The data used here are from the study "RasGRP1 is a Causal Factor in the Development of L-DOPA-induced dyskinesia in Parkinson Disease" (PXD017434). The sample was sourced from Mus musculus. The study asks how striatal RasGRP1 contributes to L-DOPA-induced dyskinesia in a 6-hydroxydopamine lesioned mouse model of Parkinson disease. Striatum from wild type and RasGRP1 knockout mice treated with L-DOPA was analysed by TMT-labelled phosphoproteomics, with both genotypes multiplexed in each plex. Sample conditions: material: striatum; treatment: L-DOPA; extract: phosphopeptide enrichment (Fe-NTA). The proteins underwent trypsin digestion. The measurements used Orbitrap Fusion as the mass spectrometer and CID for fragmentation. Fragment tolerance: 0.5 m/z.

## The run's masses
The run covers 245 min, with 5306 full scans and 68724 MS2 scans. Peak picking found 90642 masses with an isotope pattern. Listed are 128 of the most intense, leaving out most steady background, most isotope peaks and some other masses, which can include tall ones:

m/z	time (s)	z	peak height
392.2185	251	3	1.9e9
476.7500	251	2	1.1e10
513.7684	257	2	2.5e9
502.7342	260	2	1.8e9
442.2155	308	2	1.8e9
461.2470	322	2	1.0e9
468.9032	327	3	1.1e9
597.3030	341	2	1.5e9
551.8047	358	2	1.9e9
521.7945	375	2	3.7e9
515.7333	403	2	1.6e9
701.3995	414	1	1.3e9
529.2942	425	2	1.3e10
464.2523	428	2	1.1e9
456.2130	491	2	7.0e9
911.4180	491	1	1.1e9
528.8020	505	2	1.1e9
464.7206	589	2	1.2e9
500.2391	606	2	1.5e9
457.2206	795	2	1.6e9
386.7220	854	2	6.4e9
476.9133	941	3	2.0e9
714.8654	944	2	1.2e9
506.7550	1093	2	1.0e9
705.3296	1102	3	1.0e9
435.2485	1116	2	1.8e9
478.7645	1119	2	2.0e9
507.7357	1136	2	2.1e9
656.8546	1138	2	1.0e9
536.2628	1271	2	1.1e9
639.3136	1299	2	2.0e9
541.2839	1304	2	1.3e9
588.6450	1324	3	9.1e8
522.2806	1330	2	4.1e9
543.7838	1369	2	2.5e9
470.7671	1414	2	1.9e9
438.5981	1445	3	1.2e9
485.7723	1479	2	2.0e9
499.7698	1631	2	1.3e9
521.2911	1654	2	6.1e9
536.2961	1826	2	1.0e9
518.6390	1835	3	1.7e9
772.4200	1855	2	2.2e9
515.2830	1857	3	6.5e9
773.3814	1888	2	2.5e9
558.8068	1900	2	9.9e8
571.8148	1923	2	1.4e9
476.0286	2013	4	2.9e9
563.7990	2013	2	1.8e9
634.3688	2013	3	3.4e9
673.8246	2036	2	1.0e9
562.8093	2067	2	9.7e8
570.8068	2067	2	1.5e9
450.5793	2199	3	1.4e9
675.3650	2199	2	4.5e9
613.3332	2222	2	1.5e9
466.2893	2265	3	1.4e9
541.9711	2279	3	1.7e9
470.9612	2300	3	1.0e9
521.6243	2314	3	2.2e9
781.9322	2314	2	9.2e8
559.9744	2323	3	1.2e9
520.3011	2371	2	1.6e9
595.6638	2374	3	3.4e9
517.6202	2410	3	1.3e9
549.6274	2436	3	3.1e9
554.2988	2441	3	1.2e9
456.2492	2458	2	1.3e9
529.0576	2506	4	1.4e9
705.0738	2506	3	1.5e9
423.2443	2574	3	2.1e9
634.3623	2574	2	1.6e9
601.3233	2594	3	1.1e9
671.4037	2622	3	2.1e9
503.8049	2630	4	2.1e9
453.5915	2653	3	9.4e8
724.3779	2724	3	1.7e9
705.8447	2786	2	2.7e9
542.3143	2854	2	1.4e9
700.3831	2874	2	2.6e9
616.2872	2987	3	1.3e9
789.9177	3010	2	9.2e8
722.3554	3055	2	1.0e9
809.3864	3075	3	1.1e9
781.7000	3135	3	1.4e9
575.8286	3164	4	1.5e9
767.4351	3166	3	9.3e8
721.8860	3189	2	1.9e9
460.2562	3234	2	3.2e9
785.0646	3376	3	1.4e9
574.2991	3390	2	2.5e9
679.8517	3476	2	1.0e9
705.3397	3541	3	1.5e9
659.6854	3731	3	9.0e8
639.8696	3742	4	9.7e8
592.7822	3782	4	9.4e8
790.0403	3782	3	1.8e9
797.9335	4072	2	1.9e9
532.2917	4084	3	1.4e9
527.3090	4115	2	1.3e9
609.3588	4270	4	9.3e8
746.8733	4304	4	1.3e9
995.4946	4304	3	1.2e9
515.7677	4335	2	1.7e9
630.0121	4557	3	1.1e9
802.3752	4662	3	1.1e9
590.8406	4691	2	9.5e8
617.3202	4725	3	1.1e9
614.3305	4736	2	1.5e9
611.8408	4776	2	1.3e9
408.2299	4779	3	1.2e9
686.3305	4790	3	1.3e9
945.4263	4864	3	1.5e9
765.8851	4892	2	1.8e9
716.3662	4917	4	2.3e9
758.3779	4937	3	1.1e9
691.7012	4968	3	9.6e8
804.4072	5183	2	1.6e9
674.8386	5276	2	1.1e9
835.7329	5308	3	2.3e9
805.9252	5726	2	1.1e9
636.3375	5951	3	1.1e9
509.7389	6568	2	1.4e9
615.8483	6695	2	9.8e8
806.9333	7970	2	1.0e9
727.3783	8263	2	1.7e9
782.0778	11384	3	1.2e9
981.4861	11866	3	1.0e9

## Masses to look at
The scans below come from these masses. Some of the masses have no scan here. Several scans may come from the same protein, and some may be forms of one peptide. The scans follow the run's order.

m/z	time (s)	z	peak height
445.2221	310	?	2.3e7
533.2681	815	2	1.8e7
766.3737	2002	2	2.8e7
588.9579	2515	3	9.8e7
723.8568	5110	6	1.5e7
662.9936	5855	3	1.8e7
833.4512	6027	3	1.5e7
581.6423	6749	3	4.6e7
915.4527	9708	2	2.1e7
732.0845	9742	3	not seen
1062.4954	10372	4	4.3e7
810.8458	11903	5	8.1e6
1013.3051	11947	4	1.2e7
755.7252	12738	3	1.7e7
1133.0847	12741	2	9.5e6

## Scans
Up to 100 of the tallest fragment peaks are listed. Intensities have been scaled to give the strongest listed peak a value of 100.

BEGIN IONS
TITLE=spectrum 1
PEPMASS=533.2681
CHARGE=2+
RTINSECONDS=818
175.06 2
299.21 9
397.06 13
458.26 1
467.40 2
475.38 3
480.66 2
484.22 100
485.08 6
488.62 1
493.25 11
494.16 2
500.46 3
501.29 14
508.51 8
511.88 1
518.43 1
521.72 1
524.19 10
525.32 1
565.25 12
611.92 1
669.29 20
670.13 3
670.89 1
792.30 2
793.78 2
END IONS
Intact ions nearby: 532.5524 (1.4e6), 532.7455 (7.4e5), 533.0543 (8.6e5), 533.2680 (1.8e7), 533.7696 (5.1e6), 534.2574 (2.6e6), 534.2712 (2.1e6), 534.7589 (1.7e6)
Call: (+229.16)-S(+79.97)PAPQTR (possible, 60%)
Protein: A-type voltage-gated potassium channel KCND1 (Kcnd1, Q03719), if the peptide is right
Assignments: 175.06 -> y1, 397.06 -> b1, 484.22 -> p-H3PO4++, 501.29 -> y4, 524.19 -> p-H2O++, 565.25 -> b3, 669.29 -> y6, 670.13 -> y6 M+1

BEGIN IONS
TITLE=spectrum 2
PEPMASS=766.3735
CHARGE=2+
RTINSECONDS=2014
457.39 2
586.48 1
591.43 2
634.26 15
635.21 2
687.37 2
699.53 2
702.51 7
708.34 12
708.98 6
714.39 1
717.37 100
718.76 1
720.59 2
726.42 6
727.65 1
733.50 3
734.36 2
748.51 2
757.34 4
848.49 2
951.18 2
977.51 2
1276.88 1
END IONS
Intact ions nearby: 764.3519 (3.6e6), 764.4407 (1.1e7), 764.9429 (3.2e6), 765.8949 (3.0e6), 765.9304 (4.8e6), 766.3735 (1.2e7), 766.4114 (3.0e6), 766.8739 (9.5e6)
Call: (+229.16)-ASS(+79.97)EGAEQSK(+229.16) (possible, 50%); (+229.16)-AS(+79.97)SEGAEQSK(+229.16) (unlikely, 35%)
The doubt is over which residue is modified.
Protein: Bridging integrator 2 (Bin2, D3Z6Q9)
Assignments (top candidate): 457.39 -> b3-H3PO4, 586.48 -> b4-H3PO4, 591.43 -> y3, 702.51 -> y4-H2O, 714.39 -> b6-H3PO4, 717.37 -> p-H3PO4++, 757.34 -> p-H2O++, 848.49 -> y6, 977.51 -> y7

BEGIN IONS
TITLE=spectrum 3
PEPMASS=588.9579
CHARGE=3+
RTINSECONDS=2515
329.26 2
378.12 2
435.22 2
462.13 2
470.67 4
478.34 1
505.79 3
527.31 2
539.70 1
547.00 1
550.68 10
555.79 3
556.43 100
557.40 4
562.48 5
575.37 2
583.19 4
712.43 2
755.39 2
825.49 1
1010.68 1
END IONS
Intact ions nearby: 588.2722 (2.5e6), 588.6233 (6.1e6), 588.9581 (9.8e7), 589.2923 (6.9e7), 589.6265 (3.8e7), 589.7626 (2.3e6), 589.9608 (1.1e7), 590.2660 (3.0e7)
Call: (+229.16)-S(+79.97)RSDNALHLASER (likely, 70%); (+229.16)-SRS(+79.97)DNALHLASER (unlikely, 30%)
The doubt is over which residue is modified.
Protein: Prickle-like protein 2 (Prickle2, Q80Y24)
Assignments (top candidate): 378.12 -> b4++, 470.67 -> b6++, 478.34 -> b7-H3PO4++, 505.79 -> y9++, 527.31 -> b7++, 556.43 -> p-H3PO4+++, 575.37 -> y5, 583.19 -> p-H2O+++, 712.43 -> y6, 755.39 -> b4, 825.49 -> y7, 1010.68 -> y9

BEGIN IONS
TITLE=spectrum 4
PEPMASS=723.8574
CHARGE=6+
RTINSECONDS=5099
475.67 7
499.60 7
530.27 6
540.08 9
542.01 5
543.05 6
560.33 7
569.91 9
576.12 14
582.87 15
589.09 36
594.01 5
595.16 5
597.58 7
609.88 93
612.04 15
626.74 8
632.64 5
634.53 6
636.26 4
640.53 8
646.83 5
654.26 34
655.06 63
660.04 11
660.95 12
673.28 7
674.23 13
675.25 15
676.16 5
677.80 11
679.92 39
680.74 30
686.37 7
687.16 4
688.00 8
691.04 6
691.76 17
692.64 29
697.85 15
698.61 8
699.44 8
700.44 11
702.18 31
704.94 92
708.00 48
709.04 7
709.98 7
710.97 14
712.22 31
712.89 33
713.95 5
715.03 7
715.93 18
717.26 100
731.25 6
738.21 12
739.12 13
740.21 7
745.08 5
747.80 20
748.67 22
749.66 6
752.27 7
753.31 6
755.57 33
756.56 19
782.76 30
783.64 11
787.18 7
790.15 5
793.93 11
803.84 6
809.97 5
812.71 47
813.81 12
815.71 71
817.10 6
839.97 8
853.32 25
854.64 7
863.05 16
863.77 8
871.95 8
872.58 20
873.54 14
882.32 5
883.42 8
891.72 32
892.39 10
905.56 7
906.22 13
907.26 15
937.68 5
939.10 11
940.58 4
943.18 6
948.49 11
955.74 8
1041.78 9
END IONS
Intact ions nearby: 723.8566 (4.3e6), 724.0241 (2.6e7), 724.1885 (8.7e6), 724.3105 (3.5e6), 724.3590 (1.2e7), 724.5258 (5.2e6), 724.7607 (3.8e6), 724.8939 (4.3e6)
Call: unidentified

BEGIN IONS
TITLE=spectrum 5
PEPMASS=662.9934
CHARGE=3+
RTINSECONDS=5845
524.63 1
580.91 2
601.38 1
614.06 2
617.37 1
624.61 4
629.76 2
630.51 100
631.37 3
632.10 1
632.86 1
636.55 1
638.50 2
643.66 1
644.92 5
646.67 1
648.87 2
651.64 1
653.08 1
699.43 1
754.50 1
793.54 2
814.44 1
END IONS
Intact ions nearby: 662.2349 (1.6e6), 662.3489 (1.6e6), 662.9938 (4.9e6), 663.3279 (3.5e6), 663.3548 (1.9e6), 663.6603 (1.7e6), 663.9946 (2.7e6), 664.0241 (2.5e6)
Call: (+229.16)-LPGQEGVHIQPMS(+79.97)ER (probable, 90%)
Protein: Prickle-like protein 2 (Prickle2, Q80Y24)
Assignments: 630.51 -> p-H3PO4+++, 644.92 -> b10++

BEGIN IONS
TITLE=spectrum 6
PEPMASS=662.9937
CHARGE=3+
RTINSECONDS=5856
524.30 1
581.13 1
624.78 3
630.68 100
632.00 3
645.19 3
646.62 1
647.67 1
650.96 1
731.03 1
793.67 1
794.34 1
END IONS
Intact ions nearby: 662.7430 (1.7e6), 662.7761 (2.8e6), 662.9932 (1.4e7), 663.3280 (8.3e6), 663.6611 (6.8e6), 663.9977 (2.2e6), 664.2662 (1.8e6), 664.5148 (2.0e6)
Call: (+229.16)-LPGQEGVHIQPMS(+79.97)ER (possible, 60%)
Protein: Prickle-like protein 2 (Prickle2, Q80Y24), if the peptide is right
Assignments: 630.68 -> p-H3PO4+++, 645.19 -> b10++

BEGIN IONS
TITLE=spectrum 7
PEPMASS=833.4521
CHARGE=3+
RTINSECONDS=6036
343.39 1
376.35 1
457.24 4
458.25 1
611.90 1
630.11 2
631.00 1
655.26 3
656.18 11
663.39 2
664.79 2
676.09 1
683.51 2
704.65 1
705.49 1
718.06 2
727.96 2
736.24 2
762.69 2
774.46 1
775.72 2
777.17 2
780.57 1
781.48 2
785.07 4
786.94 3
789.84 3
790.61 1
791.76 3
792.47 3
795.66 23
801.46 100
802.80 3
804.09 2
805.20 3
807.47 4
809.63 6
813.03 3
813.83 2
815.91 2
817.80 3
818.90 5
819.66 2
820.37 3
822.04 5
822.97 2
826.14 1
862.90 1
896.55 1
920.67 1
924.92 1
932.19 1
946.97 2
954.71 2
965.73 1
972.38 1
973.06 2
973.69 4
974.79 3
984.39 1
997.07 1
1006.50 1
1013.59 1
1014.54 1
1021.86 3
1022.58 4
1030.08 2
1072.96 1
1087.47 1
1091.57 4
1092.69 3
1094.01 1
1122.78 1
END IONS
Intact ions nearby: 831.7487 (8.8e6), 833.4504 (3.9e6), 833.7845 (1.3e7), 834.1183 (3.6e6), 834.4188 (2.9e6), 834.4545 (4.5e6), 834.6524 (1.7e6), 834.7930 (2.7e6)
Call: (+229.16)-LNPPPAPPARS(+79.97)PTTELSSK(+229.16) (probable, 95%)
Protein: WAS/WASL-interacting protein family member 3 (Wipf3, P0C7L0)
Assignments: 457.24 -> b2, 458.25 -> b2 M+1, 630.11 -> y9++, 655.26 -> b11-H3PO4++, 792.47 -> y5, 805.20 -> b14-H3PO4++, 1091.57 -> y8

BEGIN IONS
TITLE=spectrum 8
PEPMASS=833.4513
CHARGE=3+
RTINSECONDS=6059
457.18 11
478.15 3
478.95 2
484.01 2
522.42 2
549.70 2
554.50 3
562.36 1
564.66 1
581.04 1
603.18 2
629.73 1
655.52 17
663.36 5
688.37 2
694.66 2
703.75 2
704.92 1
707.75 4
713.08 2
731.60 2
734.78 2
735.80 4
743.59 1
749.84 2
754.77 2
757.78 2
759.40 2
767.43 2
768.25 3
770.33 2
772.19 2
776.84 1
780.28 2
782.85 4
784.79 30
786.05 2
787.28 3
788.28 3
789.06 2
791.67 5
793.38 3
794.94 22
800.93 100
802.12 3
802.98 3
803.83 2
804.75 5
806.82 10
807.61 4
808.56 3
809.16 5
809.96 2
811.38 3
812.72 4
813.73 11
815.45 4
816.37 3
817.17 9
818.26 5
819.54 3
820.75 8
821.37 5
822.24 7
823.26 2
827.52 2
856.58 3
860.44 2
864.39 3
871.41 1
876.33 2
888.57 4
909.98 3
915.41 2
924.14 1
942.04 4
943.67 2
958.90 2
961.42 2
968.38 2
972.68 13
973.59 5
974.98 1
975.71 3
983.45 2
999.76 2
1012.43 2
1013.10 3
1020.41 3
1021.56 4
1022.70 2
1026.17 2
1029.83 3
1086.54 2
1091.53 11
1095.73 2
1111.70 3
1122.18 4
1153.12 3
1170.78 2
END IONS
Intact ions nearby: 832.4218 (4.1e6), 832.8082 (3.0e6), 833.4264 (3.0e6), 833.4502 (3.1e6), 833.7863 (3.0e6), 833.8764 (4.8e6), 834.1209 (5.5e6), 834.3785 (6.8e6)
Call: (+229.16)-LNPPPAPPARS(+79.97)PTTELSSK(+229.16) (probable, 95%)
Protein: WAS/WASL-interacting protein family member 3 (Wipf3, P0C7L0)
Assignments: 457.18 -> b2, 655.52 -> b11-H3PO4++, 663.36 -> y4, 800.93 -> p-H3PO4+++, 819.54 -> b6, 972.68 -> y17-H3PO4++ or y16++, 1091.53 -> y8

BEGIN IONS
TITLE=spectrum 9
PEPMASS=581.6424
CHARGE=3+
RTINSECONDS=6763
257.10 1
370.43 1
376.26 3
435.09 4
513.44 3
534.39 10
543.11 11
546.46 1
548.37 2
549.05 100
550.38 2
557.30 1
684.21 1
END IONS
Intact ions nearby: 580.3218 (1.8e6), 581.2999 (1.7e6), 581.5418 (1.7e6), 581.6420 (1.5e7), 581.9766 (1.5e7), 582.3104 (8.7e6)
Call: (+229.16)-YVTS(+79.97)DELLHK(+229.16) (possible, 40%); (+229.16)-YVT(+79.97)SDELLHK(+229.16) (unlikely, 30%); (+229.16)-Y(+79.97)VTSDELLHK(+229.16) (unlikely, 20%)
The doubt is over which residue is modified.
Protein: Prickle-like protein 2 (Prickle2, Q80Y24)
Assignments (top candidate): 376.26 -> y1, 435.09 -> y5++, 513.44 -> y2, 549.05 -> p-H3PO4+++, 550.38 -> b7-H2O++

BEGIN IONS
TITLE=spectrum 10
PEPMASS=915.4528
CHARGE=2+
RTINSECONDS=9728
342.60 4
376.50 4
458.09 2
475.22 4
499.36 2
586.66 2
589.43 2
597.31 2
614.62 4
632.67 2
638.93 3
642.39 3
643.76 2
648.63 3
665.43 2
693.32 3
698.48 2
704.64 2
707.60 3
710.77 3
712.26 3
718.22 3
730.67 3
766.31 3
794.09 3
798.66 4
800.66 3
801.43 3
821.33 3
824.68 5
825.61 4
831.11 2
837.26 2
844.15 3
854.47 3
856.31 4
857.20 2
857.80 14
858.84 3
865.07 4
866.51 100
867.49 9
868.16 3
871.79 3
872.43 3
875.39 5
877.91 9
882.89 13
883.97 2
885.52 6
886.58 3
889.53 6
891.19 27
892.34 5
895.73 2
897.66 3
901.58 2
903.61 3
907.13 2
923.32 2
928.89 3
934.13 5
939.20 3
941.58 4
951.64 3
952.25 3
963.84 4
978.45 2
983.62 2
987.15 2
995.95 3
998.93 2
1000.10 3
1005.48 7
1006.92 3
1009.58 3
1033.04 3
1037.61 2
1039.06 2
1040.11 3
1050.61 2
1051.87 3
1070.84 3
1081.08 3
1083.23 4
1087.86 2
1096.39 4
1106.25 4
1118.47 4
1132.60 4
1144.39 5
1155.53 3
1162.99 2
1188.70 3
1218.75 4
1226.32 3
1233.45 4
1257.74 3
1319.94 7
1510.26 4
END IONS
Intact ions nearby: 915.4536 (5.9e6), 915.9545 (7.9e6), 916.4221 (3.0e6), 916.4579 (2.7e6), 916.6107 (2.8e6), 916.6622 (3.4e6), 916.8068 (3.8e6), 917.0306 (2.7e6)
Call: (+229.16)-TVS(+79.97)DLALQNAFGER (likely, 75%); (+229.16)-T(+79.97)VSDLALQNAFGER (unlikely, 15%)
The doubt is over which residue is modified.
Protein: Prickle-like protein 2 (Prickle2, Q80Y24)
Assignments (top candidate): 499.36 -> b3-H3PO4, 597.31 -> b3, 693.32 -> y6, 712.26 -> b4, 821.33 -> y7, 866.51 -> p-H3PO4++, 1005.48 -> y9, 1118.47 -> y10

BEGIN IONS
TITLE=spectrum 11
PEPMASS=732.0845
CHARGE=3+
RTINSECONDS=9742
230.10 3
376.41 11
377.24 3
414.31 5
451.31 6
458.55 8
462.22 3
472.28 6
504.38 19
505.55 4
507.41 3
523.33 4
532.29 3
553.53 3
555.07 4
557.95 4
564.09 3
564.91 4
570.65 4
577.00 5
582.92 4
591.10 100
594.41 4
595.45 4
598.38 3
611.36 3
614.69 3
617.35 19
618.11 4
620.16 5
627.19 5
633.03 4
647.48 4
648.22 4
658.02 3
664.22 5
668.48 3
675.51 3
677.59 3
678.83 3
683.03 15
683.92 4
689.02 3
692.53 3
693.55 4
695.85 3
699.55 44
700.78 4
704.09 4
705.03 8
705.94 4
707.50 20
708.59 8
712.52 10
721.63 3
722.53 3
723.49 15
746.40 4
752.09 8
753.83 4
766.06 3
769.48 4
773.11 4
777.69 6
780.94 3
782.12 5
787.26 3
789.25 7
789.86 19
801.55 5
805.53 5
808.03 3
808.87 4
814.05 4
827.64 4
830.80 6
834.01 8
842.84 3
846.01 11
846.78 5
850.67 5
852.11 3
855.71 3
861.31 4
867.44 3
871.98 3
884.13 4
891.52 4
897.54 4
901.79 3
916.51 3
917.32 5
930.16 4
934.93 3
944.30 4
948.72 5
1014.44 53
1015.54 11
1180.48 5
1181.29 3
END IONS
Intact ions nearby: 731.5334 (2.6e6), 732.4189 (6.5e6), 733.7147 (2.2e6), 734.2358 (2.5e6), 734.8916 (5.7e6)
Call: (+229.16)-ALPT(+79.97)PPGAPGPQAILQK(+229.16) (confident, 99%)
Protein: WAS/WASL-interacting protein family member 3 (Wipf3, P0C7L0)
Assignments: 376.41 -> y1, 377.24 -> y1 M+1, 414.31 -> b2, 458.55 -> b8-H3PO4++, 504.38 -> y2, 505.55 -> y2 M+1, 591.10 -> y9++, 594.41 -> b4-H3PO4, 617.35 -> y3, 699.55 -> p-H3PO4+++, 712.52 -> y4-H2O, 752.09 -> y13++, 789.86 -> b14++, 801.55 -> y5, 846.01 -> b15++, 916.51 -> b8-H3PO4, 1014.44 -> b8, 1015.54 -> b8 M+1

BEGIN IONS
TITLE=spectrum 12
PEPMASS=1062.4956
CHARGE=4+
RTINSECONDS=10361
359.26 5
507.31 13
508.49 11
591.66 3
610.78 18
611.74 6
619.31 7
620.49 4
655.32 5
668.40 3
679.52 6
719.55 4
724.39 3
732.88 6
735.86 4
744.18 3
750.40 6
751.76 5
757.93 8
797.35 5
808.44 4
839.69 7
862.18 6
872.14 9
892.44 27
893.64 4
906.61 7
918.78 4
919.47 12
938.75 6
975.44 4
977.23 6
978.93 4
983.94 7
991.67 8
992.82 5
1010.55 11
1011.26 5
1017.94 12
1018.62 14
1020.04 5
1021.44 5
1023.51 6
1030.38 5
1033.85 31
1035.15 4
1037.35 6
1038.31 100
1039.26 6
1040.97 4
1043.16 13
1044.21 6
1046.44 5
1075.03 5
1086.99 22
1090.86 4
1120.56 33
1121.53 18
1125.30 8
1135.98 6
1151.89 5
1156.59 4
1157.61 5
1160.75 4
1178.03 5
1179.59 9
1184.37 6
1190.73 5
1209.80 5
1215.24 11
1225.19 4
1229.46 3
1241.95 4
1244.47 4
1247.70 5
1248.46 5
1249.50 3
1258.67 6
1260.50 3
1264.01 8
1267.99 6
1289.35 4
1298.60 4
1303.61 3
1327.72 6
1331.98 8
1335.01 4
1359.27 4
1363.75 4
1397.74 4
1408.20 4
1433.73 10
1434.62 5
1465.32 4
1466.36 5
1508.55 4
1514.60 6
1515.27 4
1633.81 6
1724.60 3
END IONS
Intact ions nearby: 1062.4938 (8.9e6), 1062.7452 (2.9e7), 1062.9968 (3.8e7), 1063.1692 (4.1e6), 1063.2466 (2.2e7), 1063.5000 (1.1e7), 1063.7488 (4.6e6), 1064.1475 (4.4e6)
Call: (+229.16)-EFITGDVEPTDAESAWHS(+79.97)ENEEEDK(+229.16)LAGDMK(+229.16) (probable, 95%)
Protein: Nucleosome assembly protein 1-like 4 (Nap1l4, Q78ZA7)
Assignments: 507.31 -> y2, 610.78 -> y7++, 619.31 -> b3, 620.49 -> b3 M+1, 750.40 -> y5, 872.14 -> y18+++, 892.44 -> b6, 893.64 -> b6 M+1, 919.47 -> y12++, 991.67 -> b7, 992.82 -> b7 M+1, 1017.94 -> y14-H3PO4++, 1038.31 -> p-H3PO4++++, 1043.16 -> y23+++, 1086.99 -> y15-H3PO4++, 1120.56 -> b8, 1121.53 -> b8 M+1, 1179.59 -> y16-H3PO4++, 1215.24 -> y17-H3PO4++ or b29-H3PO4+++, 1327.72 -> b21++, 1433.73 -> b11, 1434.62 -> b11 M+1, 1515.27 -> y23-H3PO4++, 1633.81 -> b13

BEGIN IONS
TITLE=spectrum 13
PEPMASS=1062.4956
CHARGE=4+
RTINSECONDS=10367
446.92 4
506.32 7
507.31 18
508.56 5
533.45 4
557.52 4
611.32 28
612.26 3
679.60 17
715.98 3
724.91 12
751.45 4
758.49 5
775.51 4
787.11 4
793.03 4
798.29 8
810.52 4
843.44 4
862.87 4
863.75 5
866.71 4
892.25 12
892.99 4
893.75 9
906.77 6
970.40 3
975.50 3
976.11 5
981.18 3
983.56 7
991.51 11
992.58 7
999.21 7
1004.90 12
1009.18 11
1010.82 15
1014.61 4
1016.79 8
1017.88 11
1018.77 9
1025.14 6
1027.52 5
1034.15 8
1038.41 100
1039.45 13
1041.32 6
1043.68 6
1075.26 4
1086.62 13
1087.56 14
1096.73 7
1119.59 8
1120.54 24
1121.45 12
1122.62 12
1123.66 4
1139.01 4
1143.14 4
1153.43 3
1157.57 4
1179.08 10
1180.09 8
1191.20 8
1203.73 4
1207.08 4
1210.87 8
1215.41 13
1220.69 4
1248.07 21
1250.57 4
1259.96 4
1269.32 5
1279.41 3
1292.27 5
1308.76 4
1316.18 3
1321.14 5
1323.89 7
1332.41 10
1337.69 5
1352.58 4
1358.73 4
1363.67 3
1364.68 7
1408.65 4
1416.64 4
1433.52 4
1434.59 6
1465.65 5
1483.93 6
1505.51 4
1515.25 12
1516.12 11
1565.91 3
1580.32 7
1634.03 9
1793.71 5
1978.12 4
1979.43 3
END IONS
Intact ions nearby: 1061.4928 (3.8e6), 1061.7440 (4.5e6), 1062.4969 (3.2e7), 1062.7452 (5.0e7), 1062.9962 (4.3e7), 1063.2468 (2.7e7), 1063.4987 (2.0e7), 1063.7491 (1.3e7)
The same precursor as scan 12 and at about the same time. Recurring here: that scan's b6, b7, b8 and y2.
Call: (+229.16)-EFITGDVEPTDAESAWHS(+79.97)ENEEEDK(+229.16)LAGDMK(+229.16) (probable, 95%)
Protein: Nucleosome assembly protein 1-like 4 (Nap1l4, Q78ZA7)
Assignments: 506.32 -> b2, 507.31 -> y2, 611.32 -> y7++, 679.60 -> y4, 724.91 -> y15-H3PO4+++, 892.25 -> b6, 991.51 -> b7, 992.58 -> b7 M+1, 1004.90 -> y22-H2O+++, 1010.82 -> y22+++ or y23-H3PO4+++, 1017.88 -> y14-H3PO4++, 1038.41 -> p-H3PO4++++, 1120.54 -> b8, 1121.45 -> b8 M+1, 1215.41 -> y17-H3PO4++ or y29-H3PO4+++, 1220.69 -> y7, 1248.07 -> y29+++, 1358.73 -> y20-H3PO4++, 1515.25 -> y23-H3PO4++

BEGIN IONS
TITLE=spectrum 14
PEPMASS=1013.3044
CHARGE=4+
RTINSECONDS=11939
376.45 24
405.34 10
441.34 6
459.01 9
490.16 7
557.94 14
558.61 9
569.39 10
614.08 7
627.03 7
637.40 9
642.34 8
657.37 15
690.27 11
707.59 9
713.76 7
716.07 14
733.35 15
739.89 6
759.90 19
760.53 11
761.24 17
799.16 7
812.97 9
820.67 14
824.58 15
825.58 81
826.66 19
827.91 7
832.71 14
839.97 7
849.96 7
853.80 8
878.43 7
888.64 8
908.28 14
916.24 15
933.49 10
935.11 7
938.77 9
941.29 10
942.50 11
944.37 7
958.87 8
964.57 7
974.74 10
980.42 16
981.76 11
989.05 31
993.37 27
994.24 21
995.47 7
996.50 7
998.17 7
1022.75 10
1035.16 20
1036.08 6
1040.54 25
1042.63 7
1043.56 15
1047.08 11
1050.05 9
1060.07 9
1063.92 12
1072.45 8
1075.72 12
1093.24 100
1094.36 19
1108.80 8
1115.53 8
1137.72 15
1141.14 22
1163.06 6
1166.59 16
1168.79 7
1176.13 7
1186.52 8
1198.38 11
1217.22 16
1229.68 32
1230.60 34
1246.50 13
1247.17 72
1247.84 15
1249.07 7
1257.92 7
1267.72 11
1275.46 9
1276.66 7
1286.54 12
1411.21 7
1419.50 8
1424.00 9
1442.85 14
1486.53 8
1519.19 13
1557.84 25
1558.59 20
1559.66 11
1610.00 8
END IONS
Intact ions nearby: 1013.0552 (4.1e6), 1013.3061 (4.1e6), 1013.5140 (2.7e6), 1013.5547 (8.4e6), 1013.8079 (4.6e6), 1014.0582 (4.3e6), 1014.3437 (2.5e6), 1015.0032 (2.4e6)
Call: (+229.16)-VNPSVVPPPLPC(+57.02)APPLPPPPPT(+79.97)PPPLPPASALSDK(+229.16) as its M+1 isotope (probable, 85%)
Protein: WAS/WASL-interacting protein family member 3 (Wipf3, P0C7L0)
Assignments: 376.45 -> y1, 557.94 -> y9++, 825.58 -> b6, 826.66 -> b6 M+1, 849.96 -> y15-H3PO4++, 981.76 -> b17++, 989.05 -> p-H3PO4++++, 1093.24 -> y19++, 1198.38 -> y21++, 1217.22 -> b22-H3PO4++, 1229.68 -> b10, 1247.17 -> y22++, 1419.50 -> b26-H3PO4++, 1557.84 -> b13

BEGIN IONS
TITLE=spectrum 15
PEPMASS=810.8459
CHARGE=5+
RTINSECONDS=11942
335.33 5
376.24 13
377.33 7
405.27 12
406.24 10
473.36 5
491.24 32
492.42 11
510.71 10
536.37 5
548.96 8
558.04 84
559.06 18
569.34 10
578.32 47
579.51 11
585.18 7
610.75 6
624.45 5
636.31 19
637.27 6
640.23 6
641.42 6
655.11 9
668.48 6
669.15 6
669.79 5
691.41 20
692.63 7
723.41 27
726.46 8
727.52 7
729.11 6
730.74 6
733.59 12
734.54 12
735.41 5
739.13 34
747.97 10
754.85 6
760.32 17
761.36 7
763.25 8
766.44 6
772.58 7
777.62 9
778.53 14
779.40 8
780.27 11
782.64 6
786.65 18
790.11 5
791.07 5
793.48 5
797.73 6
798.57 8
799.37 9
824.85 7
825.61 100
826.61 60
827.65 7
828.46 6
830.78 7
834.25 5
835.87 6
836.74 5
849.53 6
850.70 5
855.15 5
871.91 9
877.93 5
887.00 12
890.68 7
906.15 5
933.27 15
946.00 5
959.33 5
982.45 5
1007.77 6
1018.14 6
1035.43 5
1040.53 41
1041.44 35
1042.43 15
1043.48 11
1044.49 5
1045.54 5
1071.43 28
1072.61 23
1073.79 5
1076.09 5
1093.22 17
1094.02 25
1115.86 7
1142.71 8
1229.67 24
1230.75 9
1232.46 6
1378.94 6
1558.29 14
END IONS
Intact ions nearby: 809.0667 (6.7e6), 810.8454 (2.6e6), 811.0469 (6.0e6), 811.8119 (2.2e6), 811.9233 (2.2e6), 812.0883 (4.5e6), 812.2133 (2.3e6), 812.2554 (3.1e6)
Call: (+229.16)-VNPSVVPPPLPC(+57.02)APPLPPPPPT(+79.97)PPPLPPASALSDK(+229.16) as its M+1 isotope (probable, 85%)
Protein: WAS/WASL-interacting protein family member 3 (Wipf3, P0C7L0)
Assignments: 376.24 -> y1, 473.36 -> y2-H2O, 491.24 -> y2, 492.42 -> y2 M+1, 558.04 -> y9++, 578.32 -> y3, 579.51 -> y3 M+1, 691.41 -> y4, 726.46 -> b5, 825.61 -> b6, 826.61 -> b6 M+1, 849.53 -> y6, 1093.22 -> y19++, 1229.67 -> b10, 1230.75 -> b10 M+1

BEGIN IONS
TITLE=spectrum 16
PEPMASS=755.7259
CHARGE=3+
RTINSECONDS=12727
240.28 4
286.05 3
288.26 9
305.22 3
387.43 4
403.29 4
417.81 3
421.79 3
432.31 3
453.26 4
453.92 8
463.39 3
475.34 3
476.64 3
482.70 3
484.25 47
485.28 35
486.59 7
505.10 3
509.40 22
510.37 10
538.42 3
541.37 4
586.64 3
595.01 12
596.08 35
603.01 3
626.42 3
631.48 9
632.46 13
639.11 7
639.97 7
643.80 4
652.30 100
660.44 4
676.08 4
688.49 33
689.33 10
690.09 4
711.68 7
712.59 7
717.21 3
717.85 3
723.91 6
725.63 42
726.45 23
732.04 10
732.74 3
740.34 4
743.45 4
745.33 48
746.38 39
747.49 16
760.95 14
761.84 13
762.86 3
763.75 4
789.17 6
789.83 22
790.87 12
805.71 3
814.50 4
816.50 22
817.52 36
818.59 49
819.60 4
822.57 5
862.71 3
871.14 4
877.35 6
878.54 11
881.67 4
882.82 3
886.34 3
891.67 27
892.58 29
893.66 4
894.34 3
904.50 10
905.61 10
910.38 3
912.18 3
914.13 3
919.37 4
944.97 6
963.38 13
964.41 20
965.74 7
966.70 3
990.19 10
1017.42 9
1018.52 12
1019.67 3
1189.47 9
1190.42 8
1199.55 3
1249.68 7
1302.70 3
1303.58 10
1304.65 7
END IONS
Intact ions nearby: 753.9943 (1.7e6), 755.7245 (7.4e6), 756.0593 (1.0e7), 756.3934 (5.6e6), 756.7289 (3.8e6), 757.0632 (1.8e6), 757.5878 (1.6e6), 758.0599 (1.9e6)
Call: (+229.16)-GGNT(+79.97)PPALGDLFAGGFPVLR (confident, 99%)
Protein: WAS/WASL-interacting protein family member 3 (Wipf3, P0C7L0)
Assignments: 288.26 -> y2, 484.25 -> y4, 509.40 -> b8++, 541.37 -> b4-H3PO4, 596.08 -> y11++, 631.48 -> y5, 639.11 -> b4, 652.30 -> b11++, 688.49 -> y6, 689.33 -> y6 M+1, 725.63 -> b12++, 740.34 -> b14-H3PO4++, 745.33 -> y7, 760.95 -> b13++, 789.83 -> b14++, 816.50 -> y8, 817.52 -> b15++, 886.34 -> b7-H2O, 891.67 -> b16++, 904.50 -> y17++ or b7, 919.37 -> b8-H3PO4, 963.38 -> y9, 990.19 -> y19++, 1017.42 -> b8, 1189.47 -> b10, 1190.42 -> b10 M+1, 1302.70 -> b11

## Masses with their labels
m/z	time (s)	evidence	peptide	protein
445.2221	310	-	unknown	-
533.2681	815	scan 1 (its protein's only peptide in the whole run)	(+229.16)-S(+79.97)PAPQTR (uncertain)	Kcnd1, if the peptide is right (rests on one peptide)
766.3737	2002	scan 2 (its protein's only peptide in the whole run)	(+229.16)-ASS(+79.97)EGAEQSK(+229.16) (site uncertain)	Bin2 (rests on one peptide)
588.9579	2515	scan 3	(+229.16)-S(+79.97)RSDNALHLASER (site uncertain)	Prickle2
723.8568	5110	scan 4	unknown	-
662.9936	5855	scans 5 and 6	(+229.16)-LPGQEGVHIQPMS(+79.97)ER	Prickle2
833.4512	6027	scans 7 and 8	(+229.16)-LNPPPAPPARS(+79.97)PTTELSSK(+229.16)	Wipf3
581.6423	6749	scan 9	(+229.16)-YVTS(+79.97)DELLHK(+229.16) (site uncertain)	Prickle2
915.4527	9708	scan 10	(+229.16)-TVS(+79.97)DLALQNAFGER (site uncertain)	Prickle2
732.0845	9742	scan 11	(+229.16)-ALPT(+79.97)PPGAPGPQAILQK(+229.16)	Wipf3
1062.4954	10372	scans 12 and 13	(+229.16)-EFITGDVEPTDAESAWHS(+79.97)ENEEEDK(+229.16)LAGDMK(+229.16)	Nap1l4
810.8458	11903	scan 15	(+229.16)-VNPSVVPPPLPC(+57.02)APPLPPPPPT(+79.97)PPPLPPASALSDK(+229.16) as its M+1 isotope	Wipf3
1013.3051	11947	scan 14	(+229.16)-VNPSVVPPPLPC(+57.02)APPLPPPPPT(+79.97)PPPLPPASALSDK(+229.16) as its M+1 isotope	Wipf3
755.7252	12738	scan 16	(+229.16)-GGNT(+79.97)PPALGDLFAGGFPVLR	Wipf3
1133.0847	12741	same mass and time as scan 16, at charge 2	(+229.16)-GGNT(+79.97)PPALGDLFAGGFPVLR	Wipf3

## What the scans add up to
- Scans 3, 5, 9 and 10: 4 peptides of Prickle-like protein 2 (Prickle2, Q80Y24). These scans cover residues 655-669, 694-706, 752-765 and 804-813 of its 845 residues. Scan 6 may belong here too.
- Scans 7, 8, 11, 14, 15 and 16: 4 peptides of WAS/WASL-interacting protein family member 3 (Wipf3, P0C7L0). These scans cover residues 103-122, 219-253, 354-370 and 382-400 of its 485 residues.